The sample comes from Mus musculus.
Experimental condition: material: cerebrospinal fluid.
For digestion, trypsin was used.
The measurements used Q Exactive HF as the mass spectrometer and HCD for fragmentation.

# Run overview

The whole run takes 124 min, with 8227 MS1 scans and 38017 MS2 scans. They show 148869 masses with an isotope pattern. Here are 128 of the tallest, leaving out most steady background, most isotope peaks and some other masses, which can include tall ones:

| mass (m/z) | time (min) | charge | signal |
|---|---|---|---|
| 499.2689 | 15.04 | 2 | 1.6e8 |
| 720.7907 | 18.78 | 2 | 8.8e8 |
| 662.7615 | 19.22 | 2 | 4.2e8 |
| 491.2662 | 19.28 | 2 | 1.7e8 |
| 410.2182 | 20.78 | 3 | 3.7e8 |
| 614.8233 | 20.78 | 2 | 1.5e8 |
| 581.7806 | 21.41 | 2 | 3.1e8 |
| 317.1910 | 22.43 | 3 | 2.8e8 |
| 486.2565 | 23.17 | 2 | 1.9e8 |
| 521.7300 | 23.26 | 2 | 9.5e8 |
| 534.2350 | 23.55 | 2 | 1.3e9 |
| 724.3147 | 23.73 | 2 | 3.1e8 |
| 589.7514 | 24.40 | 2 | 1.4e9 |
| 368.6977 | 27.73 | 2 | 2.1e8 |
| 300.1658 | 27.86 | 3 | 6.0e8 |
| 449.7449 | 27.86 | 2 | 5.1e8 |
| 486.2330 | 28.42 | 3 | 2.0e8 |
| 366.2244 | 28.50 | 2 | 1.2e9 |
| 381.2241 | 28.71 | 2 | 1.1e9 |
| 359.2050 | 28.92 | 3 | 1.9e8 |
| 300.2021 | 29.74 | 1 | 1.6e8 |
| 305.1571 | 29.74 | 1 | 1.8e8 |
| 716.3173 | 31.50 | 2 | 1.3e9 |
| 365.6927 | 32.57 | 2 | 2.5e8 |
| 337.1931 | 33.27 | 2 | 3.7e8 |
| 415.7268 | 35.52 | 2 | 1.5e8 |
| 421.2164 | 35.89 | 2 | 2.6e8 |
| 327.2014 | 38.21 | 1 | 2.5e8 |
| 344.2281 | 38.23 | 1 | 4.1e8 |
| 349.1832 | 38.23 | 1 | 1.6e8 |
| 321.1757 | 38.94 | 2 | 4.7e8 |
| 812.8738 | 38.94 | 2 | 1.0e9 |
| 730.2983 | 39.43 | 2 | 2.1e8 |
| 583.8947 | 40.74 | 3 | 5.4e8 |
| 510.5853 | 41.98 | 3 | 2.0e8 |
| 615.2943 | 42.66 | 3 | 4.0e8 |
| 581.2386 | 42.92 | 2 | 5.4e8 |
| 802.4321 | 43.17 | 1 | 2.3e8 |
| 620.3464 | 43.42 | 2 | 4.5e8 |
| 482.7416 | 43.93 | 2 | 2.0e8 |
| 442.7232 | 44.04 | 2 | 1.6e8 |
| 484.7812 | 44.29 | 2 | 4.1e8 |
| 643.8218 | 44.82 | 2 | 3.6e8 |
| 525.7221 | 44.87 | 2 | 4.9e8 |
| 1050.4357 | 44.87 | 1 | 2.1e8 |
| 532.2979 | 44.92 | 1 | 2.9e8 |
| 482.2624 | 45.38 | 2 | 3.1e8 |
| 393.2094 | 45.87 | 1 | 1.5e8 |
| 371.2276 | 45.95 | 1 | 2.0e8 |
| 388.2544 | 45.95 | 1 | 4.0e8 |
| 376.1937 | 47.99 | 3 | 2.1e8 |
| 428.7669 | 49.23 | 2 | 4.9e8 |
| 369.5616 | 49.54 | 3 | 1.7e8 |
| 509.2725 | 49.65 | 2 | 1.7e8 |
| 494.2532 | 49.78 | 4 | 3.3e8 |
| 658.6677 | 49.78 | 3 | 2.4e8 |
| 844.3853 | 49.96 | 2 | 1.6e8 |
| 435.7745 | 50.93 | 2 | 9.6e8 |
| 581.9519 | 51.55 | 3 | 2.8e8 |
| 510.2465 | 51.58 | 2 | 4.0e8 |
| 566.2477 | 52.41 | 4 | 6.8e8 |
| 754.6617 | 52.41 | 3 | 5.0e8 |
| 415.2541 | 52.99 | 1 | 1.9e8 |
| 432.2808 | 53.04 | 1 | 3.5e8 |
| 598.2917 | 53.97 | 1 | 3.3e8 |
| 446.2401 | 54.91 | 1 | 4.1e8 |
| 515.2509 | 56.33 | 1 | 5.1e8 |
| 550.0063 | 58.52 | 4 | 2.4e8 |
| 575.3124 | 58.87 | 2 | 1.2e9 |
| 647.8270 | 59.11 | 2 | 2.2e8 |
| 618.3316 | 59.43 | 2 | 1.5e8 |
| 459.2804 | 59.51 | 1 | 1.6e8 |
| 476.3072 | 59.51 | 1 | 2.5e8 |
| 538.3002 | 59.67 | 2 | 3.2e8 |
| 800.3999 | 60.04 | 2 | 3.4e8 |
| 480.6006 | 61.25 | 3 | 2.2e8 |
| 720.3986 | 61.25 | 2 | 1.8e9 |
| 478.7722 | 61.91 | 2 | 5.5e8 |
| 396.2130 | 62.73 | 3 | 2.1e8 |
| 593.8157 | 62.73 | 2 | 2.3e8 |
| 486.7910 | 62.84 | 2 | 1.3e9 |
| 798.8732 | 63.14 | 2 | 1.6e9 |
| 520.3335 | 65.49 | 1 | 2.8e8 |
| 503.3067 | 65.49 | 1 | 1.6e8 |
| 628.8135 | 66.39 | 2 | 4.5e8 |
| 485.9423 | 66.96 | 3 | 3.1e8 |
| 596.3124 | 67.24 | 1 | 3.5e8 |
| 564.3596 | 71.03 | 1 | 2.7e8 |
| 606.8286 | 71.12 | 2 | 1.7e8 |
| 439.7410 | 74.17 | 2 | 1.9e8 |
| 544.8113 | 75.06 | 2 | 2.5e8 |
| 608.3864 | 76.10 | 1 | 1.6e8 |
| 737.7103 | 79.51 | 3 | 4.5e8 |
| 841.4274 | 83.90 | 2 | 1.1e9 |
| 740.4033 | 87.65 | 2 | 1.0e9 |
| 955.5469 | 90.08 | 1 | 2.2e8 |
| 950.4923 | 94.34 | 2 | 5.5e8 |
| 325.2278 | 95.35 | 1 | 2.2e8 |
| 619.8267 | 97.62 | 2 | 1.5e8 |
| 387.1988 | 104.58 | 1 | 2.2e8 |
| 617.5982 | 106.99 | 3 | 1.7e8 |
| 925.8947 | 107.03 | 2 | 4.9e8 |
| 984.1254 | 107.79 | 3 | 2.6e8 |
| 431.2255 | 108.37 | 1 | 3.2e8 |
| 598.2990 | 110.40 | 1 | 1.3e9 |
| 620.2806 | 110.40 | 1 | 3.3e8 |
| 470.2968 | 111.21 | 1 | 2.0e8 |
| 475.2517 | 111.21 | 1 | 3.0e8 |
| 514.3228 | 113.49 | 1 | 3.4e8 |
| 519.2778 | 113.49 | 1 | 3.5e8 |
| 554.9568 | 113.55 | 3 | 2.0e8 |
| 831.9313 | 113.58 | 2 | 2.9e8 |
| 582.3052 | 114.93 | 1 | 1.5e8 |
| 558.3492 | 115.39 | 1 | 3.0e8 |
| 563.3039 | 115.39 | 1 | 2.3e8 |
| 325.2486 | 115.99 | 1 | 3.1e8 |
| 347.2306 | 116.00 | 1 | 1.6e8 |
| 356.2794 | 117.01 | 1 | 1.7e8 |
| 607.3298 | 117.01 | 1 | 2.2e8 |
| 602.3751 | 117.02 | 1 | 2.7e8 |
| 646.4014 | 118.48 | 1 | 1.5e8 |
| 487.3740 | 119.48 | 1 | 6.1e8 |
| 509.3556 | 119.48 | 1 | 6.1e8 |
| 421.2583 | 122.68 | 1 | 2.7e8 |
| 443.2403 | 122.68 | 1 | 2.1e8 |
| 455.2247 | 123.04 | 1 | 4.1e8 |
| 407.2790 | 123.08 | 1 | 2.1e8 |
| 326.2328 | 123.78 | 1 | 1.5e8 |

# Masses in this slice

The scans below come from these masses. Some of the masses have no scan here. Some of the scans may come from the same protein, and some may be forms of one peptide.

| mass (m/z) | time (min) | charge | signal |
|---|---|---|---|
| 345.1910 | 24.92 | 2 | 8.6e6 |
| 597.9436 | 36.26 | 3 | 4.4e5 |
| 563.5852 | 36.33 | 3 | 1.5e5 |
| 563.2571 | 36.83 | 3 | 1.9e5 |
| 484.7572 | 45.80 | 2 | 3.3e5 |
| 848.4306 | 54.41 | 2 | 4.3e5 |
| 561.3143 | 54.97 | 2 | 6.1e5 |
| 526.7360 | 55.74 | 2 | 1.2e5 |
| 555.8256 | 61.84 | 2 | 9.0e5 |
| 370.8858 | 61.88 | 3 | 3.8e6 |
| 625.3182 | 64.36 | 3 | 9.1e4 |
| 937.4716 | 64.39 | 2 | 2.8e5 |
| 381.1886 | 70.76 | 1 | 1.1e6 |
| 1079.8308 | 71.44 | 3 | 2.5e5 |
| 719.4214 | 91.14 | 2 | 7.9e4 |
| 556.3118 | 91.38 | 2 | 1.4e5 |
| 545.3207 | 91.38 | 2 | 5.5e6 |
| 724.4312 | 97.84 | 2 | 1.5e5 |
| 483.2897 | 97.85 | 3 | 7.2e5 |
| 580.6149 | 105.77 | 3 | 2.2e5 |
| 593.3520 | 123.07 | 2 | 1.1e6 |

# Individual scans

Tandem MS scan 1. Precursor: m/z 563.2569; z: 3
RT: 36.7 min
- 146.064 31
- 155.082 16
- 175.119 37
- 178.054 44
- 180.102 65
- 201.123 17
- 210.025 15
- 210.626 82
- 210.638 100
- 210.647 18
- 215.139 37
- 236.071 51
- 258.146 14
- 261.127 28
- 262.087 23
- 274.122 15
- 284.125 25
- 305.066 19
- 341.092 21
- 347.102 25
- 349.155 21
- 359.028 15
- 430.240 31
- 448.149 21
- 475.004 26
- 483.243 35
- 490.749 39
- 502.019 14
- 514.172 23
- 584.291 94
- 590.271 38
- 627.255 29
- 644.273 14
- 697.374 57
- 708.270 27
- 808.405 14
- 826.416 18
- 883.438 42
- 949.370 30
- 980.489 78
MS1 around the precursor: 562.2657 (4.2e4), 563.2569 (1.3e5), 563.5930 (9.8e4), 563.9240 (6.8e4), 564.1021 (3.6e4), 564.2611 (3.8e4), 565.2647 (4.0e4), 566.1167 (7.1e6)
Sequence: IM(ox)TC(cam)ADPGEITNGHR
Confidence: 99%
From: Seizure 6-like protein 2 (Sez6l2, Q4V9Z5)
Peaks accounted for: y5 (584.291) | y9 (980.489) | y6 (697.374) | y8 (883.438) | y9(2+) (490.749) | y1 (175.119) | y4 (483.243) | b2 (261.127) | b6 (708.270) | int ADP (284.125) | int C(cam)AD (347.102) | int TC(cam)AD (448.149) | y7 (826.416) | y7-18 (808.405) | b6-64 (644.273)

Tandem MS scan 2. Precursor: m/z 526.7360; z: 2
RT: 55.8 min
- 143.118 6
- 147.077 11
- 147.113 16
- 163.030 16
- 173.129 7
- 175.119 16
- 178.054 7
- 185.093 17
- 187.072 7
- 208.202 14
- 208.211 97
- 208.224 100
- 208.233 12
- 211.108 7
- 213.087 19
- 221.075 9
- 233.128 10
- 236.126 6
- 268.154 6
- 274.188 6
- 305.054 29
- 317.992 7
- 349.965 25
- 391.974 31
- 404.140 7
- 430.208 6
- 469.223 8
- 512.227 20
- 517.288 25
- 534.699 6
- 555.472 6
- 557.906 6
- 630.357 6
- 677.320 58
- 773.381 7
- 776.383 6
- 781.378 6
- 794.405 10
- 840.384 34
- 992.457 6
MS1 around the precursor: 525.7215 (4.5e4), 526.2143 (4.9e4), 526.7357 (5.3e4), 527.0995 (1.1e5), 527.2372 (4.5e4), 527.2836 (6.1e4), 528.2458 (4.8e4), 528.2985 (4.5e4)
Sequence: DPYC(cam)GWVR
Confidence: 99%
From: Semaphorin-6A (Sema6a, O35464)
Peaks accounted for: y5 (677.320) | y6 (840.384) | y4 (517.288) | b2 (213.087) | a2 (185.093) | y1 (175.119) | y7(2+) (469.223) | int C(cam)GW (404.140) | y2 (274.188)

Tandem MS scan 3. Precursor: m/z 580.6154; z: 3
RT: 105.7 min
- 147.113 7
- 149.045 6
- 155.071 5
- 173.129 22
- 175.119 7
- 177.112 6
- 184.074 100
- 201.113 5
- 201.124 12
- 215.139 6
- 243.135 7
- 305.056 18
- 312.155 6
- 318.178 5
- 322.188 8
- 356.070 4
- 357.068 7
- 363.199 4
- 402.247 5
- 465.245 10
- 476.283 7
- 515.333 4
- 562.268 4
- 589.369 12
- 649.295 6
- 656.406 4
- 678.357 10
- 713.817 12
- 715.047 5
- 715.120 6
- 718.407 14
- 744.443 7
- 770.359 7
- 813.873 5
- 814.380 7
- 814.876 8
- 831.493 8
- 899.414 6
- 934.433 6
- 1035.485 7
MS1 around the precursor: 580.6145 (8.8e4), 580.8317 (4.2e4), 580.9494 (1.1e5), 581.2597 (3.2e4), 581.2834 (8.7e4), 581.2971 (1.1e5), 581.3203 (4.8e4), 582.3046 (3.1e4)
Sequence: no peptide assigned

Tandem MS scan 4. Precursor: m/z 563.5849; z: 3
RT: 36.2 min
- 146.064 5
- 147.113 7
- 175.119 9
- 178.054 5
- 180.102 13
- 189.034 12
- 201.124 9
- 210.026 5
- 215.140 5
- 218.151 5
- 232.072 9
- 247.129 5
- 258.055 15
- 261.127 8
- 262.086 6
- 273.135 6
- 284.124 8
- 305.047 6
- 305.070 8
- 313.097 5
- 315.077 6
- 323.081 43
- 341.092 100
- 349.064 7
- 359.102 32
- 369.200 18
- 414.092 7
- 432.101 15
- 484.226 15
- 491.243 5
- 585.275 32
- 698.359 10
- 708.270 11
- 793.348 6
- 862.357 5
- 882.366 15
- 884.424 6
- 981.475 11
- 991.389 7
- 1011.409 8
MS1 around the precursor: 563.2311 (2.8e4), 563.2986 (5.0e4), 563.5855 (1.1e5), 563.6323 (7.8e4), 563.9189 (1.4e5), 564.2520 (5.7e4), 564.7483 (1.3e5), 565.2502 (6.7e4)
Compared with scan 1, this peptide measures about 0.98 Da heavier. Recurring here: scan 1's b2, b6 and y1. Shifted by that mass: scan 1's y4 to 484.226, y5 to 585.275, y6 to 698.359, y8 to 884.424, y9 to 981.475.
Sequence: IM(ox)TC(cam)ADPGEITN(deam)GHR
Confidence: 99%
From: Seizure 6-like protein 2 (Sez6l2, Q4V9Z5)
Peaks accounted for: y5 (585.275) | y3 (369.200) | y4 (484.226) | y9 (981.475) | b6 (708.270) | y6 (698.359) | y1 (175.119) | b2 (261.127) | int ADP (284.124) | b9 (991.389) | y8 (884.424) | y9(2+) (491.243)

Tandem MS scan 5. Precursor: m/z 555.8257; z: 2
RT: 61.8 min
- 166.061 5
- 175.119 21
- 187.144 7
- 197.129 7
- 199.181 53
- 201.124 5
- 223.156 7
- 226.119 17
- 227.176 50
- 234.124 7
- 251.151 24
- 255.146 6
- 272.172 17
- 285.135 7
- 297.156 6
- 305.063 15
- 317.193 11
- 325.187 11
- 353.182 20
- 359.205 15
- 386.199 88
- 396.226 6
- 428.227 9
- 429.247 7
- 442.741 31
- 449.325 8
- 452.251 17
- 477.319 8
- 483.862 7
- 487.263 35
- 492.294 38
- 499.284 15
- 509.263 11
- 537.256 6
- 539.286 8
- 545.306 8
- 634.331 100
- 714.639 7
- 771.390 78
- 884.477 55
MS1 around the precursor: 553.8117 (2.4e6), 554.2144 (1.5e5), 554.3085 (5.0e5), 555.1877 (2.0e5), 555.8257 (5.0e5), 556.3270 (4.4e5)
Sequence: LLLHFQSPR
Confidence: 99%
From: Seizure 6-like protein 2 (Sez6l2, Q4V9Z5)
Peaks accounted for: y5 (634.331) | y6(2+) (386.199) | y6 (771.390) | y7 (884.477) | a2 (199.181) | b2 (227.176) | y4 (487.263) | y7(2+) (442.741) | int LH (251.151) | y1 (175.119) | y2 (272.172) | y3 (359.205) | y8(2+) (499.284) | a4 (449.325) | b4 (477.319) | int LH-28 (223.156) | int HF (285.135) | y2-17 (255.146)

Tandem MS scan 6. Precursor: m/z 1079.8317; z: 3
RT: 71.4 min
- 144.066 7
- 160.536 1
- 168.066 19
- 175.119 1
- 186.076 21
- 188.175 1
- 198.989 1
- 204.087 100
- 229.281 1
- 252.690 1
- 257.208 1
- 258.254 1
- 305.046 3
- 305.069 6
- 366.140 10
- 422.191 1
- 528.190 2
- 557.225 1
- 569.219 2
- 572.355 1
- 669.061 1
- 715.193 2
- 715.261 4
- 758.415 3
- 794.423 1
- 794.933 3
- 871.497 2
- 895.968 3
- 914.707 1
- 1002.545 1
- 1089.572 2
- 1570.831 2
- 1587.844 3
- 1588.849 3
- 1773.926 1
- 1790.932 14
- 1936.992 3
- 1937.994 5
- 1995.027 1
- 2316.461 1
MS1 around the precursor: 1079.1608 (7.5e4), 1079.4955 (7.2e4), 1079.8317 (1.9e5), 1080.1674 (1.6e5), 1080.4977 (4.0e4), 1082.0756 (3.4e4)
Sequence: LLAN(HexNAc5Hex3Fuc1)SSMLGEGQVLR isolated at M+2
Confidence: 90%
From: Seizure 6-like protein 2 (Sez6l2, Q4V9Z5)
Peaks accounted for: HexNAc oxonium (204.087) | HexNAc-H2O oxonium (186.076) | HexNAc-2H2O oxonium (168.066) | Y1 (1790.932) | HexHexNAc oxonium (366.140) | HexNAc fragment oxonium (144.066) | Y1+Fuc isotope (1937.994) | Y1+Fuc (1936.992) | y7 (758.415) | Y0 isotope (1588.849) | Y0 (1587.844) | Y1(2+) (895.968) | y8 (871.497) | y10 (1089.572) | Hex2HexNAc oxonium (528.190) | y1 (175.119) | y5 (572.355) | Y0(2+) (794.423) | y9 (1002.545)

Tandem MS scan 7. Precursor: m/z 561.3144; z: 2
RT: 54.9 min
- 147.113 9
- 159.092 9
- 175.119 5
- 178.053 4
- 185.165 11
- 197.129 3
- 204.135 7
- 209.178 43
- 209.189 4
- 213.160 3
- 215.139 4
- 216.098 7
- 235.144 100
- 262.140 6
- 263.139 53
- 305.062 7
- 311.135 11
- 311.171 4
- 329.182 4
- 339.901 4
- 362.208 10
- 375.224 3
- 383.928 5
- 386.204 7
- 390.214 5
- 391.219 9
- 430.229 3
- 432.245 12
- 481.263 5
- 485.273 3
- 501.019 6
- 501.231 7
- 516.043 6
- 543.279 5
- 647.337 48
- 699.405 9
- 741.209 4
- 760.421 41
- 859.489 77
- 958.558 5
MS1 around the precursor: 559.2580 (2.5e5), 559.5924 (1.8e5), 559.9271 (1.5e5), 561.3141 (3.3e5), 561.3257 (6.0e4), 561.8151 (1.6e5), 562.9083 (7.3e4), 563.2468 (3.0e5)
Sequence: YVVISQGLDK
Confidence: 99%
From: Prolow-density lipoprotein receptor-related protein 1 (Lrp1, Q91ZX7)
Peaks accounted for: a2 (235.144) | y8 (859.489) | b2 (263.139) | y6 (647.337) | y7 (760.421) | y4 (432.245) | int VI-28 (185.165) | b3 (362.208) | y1 (147.113) | int SQ (216.098) | int ISQG (386.204) | y2 (262.140) | y9 (958.558) | y5-17 (543.279) | int ISQ (329.182) | int ISQ-18 (311.171) | int VI (213.160) | y3 (375.224)

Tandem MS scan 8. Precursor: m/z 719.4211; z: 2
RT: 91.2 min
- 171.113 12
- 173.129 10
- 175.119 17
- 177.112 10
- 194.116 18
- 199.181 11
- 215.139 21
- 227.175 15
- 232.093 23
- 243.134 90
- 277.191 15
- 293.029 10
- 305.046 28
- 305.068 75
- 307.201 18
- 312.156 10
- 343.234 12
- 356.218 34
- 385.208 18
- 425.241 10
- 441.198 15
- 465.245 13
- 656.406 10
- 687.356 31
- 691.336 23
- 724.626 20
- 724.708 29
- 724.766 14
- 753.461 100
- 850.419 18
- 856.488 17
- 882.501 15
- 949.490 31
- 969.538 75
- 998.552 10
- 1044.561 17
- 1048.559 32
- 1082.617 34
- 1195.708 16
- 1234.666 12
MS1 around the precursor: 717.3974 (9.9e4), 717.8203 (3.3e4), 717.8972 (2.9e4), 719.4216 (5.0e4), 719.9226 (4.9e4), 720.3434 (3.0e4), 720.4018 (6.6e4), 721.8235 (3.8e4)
Sequence: LEIISEPTGPLLR
Confidence: 99%
From: Membrane frizzled-related protein (Mfrp, Q8K480)
Peaks accounted for: y7 (753.461) | b2 (243.134) | y9 (969.538) | b3 (356.218) | y10 (1082.617) | a2 (215.139) | y1 (175.119) | y11 (1195.708) | int II (227.175) | y8 (882.501) | int II-28 (199.181) | y6 (656.406)

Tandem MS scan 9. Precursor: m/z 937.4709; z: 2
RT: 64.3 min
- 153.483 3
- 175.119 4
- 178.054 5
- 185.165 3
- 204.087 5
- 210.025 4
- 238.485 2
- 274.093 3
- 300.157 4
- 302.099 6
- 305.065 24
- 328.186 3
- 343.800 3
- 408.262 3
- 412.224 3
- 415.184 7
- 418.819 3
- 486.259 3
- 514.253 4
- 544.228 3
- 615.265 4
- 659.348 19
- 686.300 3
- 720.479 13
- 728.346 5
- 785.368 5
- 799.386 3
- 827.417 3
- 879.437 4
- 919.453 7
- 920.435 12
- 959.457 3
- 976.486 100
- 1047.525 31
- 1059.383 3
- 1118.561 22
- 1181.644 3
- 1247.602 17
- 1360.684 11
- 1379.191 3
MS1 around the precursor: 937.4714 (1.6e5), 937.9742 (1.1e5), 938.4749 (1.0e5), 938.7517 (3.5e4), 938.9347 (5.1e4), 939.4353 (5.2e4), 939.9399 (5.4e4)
Sequence: VLDGELEAAPGYPQSTAR
Confidence: 99%
From: Matrix metalloproteinase-17 (Mmp17, Q9R0S3)
Peaks accounted for: y9 (976.486) | y10 (1047.525) | y11 (1118.561) | y6 (659.348) | y12 (1247.602) | y13 (1360.684) | int LDGE (415.184) | int DGE (302.099) | b5 (514.253) | y8 (879.437) | y1 (175.119) | int GEL (300.157) | a2 (185.165) | a5 (486.259) | b8 (827.417) | y9-17 (959.457) | b3 (328.186)

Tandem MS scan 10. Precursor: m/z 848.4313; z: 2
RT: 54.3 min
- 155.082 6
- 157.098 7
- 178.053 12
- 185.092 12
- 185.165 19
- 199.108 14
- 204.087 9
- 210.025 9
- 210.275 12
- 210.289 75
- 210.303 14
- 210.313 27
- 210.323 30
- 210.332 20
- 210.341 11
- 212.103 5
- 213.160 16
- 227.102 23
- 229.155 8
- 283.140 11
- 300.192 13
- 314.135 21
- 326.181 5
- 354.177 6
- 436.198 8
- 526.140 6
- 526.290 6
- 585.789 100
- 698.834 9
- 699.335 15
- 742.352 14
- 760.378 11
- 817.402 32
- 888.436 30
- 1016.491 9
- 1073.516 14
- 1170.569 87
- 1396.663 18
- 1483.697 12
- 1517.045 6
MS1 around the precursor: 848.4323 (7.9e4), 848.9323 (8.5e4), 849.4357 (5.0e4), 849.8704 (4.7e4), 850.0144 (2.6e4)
Sequence: IVSPEPGGAAGPNLTC(cam)R
Confidence: 99%
From: Seizure 6-like protein 2 (Sez6l2, Q4V9Z5)
Peaks accounted for: y12(2+) (585.789) | y12 (1170.569) | y7 (817.402) | y8 (888.436) | int PE (227.102) | int SPE (314.135) | a2 (185.165) | y14 (1396.663) | b2 (213.160) | y14(2+) isotope (699.335) | y11 (1073.516) | int PE-28 (199.108) | y15(2+) (742.352) | b3 (300.192) | y15 (1483.697) | int SP (185.092) | y6 (760.378) | int PGGA (283.140) | y10 (1016.491) | y14(2+) (698.834) | y3 (436.198) | int SP-28 (157.098) | int PG (155.082) | int PGGAA (354.177) | b5 (526.290) | int PN (212.103)

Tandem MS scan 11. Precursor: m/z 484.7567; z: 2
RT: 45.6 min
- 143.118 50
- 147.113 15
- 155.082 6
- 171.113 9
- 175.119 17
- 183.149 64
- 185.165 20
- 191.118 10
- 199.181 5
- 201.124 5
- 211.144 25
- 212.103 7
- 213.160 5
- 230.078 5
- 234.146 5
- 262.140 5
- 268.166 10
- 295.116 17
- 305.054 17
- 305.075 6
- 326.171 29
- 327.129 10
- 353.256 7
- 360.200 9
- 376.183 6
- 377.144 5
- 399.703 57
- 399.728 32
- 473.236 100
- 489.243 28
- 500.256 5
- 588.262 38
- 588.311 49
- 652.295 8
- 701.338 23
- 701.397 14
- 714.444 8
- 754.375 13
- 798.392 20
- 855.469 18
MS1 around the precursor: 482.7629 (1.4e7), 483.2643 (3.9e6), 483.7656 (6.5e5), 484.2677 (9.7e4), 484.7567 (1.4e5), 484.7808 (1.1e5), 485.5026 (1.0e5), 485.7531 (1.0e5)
Sequence: GIPLDPNDK
Confidence: 99%
From: Prolow-density lipoprotein receptor-related protein 1 (Lrp1, Q91ZX7)
Peaks accounted for: y4 (473.236) | int IP-28 (183.149) | y7(2+) (399.703) | a2 (143.118) | y5 (588.262) | int PLD (326.171) | int IP (211.144) | y7 (798.392) | y1 (147.113) | int DPN (327.129) | b3 (268.166) | b2 (171.113) | int PLDPND (652.295) | int PN (212.103) | y3 (376.183) | y2 (262.140) | int ND (230.078)

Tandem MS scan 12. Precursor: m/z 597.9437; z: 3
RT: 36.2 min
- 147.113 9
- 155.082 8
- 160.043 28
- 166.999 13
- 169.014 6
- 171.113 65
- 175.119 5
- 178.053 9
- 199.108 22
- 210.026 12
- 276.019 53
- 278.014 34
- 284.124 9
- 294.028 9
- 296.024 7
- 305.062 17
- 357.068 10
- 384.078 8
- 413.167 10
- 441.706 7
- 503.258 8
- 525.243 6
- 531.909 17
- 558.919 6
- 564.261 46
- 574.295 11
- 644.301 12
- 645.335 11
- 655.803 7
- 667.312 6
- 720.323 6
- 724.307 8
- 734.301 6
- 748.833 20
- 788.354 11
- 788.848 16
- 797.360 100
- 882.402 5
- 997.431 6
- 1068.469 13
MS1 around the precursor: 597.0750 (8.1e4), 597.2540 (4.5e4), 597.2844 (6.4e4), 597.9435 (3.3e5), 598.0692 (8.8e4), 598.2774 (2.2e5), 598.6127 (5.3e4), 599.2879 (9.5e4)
Sequence: not identified

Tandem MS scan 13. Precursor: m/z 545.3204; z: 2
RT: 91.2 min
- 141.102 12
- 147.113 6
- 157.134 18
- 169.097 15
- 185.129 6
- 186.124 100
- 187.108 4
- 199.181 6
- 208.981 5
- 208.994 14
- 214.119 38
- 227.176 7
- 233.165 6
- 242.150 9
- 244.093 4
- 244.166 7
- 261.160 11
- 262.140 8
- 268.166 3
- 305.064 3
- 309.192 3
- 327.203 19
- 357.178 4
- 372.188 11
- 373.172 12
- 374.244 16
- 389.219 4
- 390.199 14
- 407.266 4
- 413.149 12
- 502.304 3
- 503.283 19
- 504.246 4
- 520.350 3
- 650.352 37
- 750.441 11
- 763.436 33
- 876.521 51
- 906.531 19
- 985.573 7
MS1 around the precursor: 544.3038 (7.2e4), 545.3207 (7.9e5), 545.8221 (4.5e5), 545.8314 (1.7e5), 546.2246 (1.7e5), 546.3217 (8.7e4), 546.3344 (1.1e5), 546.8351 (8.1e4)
Sequence: NVLLFLQDK
Confidence: 99%
From: V-type proton ATPase subunit S1 (Atp6ap1, Q9R1Q9)
Peaks accounted for: a2 (186.124) | y7 (876.521) | b2 (214.119) | y5 (650.352) | y6 (763.436) | b3 (327.203) | y4 (503.283) | int LLF (374.244) | y3 (390.199) | y3-17 (373.172) | y3-18 (372.188) | int LF (261.160) | y2 (262.140) | int LL (227.176) | int LF-28 (233.165) | int LL-28 (199.181) | y1 (147.113) | int LQD (357.178) | int FLQD (504.246) | int FLQ (389.219) | int QD (244.093) | b3-18 (309.192) | int LFLQ (502.304)
Looks chimeric with: ALGVTEIFIK [z=2] - b2 (185.129) | b3 (242.150) | y3 (407.266) | y4 (520.350) | y6 (750.441) | y8 (906.531)

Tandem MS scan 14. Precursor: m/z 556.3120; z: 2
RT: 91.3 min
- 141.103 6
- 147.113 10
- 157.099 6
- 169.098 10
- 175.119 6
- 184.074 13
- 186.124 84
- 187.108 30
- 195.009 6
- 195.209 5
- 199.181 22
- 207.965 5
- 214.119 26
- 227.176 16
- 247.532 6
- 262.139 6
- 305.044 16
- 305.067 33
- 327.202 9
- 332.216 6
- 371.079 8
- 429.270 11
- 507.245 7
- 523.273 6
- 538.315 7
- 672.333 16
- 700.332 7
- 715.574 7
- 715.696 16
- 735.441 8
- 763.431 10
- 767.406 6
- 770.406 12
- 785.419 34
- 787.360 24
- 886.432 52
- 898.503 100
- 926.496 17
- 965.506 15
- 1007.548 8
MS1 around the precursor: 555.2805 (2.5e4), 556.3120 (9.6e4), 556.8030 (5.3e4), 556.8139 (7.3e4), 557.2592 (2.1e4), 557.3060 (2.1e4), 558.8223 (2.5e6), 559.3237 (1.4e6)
Compared with scan 13, this peptide measures about 21.98 Da heavier. Shared peaks include scan 13's b2, b3 and y1. Shifted by that mass: scan 13's y5 to 672.333, y6 to 785.419, y7 to 898.503.
Sequence: NVLLFLQDK, carrying a sodium ion in place of a proton (+21.982 Da) at an undetermined site
Confidence: 90%
From: V-type proton ATPase subunit S1 (Atp6ap1, Q9R1Q9)
Peaks accounted for: y7 (898.503) | a2 (186.124) | y6 (785.419) | b2 (214.119) | int LL-28 (199.181) | int LL (227.176) | y5 (672.333) | b8 (965.506) | y1 (147.113) | b3 (327.202) | y6-18 (767.406)

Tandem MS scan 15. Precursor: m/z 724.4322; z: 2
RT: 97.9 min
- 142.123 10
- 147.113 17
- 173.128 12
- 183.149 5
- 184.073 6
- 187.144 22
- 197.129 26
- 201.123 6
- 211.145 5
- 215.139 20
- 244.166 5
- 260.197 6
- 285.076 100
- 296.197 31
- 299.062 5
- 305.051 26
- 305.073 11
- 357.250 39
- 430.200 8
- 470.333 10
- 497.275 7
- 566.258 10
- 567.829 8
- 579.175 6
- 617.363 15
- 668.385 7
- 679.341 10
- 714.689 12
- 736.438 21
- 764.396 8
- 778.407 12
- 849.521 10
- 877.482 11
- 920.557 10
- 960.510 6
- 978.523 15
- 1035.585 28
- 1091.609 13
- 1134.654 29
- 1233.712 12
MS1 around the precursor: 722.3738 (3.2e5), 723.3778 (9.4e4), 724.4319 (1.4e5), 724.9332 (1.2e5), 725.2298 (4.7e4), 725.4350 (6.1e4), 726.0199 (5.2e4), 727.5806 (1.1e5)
Sequence: ITVVDALHEIPLK
Confidence: 99%
From: Insulin-like growth factor-binding protein 7 (Igfbp7, Q61581)
Peaks accounted for: y3 (357.250) | b3-18 (296.197) | y10 (1134.654) | y9 (1035.585) | b2-18 (197.129) | a2 (187.144) | y6 (736.438) | b2 (215.139) | y1 (147.113) | y11(2+) (617.363) | b9 (978.523) | b10 (1091.609) | int TV-28 (173.128) | y11 (1233.712) | y7 (849.521) | y4 (470.333) | y8 (920.557) | y10(2+) (567.829) | int TV (201.123) | y2 (260.197) | b9-18 (960.510) | int IP (211.145) | int IP-28 (183.149)

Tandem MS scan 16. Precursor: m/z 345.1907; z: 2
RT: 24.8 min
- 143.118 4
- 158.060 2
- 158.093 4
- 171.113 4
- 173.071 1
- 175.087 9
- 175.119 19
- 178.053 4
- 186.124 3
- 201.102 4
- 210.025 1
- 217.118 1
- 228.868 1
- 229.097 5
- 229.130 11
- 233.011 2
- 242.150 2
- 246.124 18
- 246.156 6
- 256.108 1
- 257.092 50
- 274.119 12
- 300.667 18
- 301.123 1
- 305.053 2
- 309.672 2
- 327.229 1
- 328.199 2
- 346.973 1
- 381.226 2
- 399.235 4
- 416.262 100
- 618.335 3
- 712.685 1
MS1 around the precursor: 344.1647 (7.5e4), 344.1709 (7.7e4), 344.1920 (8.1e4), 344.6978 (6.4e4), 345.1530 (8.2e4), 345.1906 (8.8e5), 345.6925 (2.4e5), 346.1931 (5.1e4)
Sequence: MAAVAAR
Confidence: 55%
From: 2-oxoisovalerate dehydrogenase subunit beta, mitochondrial (Bckdhb, Q6P3A8), if the peptide is right
Peaks accounted for: y4 (416.262) | y1 (175.119) | a3 (246.124) | b3 (274.119) | y2-17 (229.130) | a2 (175.087) | y2 (246.156) | int AV (171.113) | y1-17 (158.093) | int AV-28 (143.118) | y4-17 (399.235) | int AAV (242.150) | b3-18 (256.108)

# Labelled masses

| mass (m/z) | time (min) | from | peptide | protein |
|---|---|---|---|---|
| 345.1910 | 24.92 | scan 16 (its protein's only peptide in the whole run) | MAAVAAR (uncertain) | Bckdhb, if the peptide is right (rests on one peptide) |
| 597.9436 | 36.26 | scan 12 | no label | - |
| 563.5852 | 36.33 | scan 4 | IM(ox)TC(cam)ADPGEITN(deam)GHR | Sez6l2 |
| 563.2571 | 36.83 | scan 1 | IM(ox)TC(cam)ADPGEITNGHR | Sez6l2 |
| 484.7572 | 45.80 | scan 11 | GIPLDPNDK | Lrp1 |
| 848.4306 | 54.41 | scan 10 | IVSPEPGGAAGPNLTC(cam)R | Sez6l2 |
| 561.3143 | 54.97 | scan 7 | YVVISQGLDK | Lrp1 |
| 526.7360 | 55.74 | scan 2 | DPYC(cam)GWVR | Sema6a |
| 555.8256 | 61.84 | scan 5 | LLLHFQSPR | Sez6l2 |
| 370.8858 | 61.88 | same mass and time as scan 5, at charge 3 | LLLHFQSPR | Sez6l2 |
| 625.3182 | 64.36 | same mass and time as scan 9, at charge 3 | VLDGELEAAPGYPQSTAR | Mmp17 |
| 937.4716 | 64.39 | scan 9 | VLDGELEAAPGYPQSTAR | Mmp17 |
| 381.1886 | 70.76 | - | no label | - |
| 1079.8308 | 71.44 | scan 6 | LLAN(HexNAc5Hex3Fuc1)SSMLGEGQVLR isolated at M+2 | Sez6l2 |
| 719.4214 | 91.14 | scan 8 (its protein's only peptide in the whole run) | LEIISEPTGPLLR | Mfrp (rests on one peptide) |
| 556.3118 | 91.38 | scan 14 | NVLLFLQDK, carrying a sodium ion in place of a proton (+21.982 Da) at an undetermined site | Atp6ap1 |
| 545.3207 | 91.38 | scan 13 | NVLLFLQDK | Atp6ap1 |
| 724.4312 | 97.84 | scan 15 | ITVVDALHEIPLK | Igfbp7 |
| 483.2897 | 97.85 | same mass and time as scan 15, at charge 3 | ITVVDALHEIPLK | Igfbp7 |
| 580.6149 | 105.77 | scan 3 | no label | - |
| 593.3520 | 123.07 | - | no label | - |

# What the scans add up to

- Scans 1, 4, 5, 6 and 10: 4 peptides of Seizure 6-like protein 2 (Sez6l2, Q4V9Z5). These scans cover residues 244-258, 264-272, 361-377 and 702-716 of its 910 residues.
- Scans 7 and 11: 2 peptides of Prolow-density lipoprotein receptor-related protein 1 (Lrp1, Q91ZX7). These scans cover residues 1904-1912 and 2001-2010 of its 4545 residues.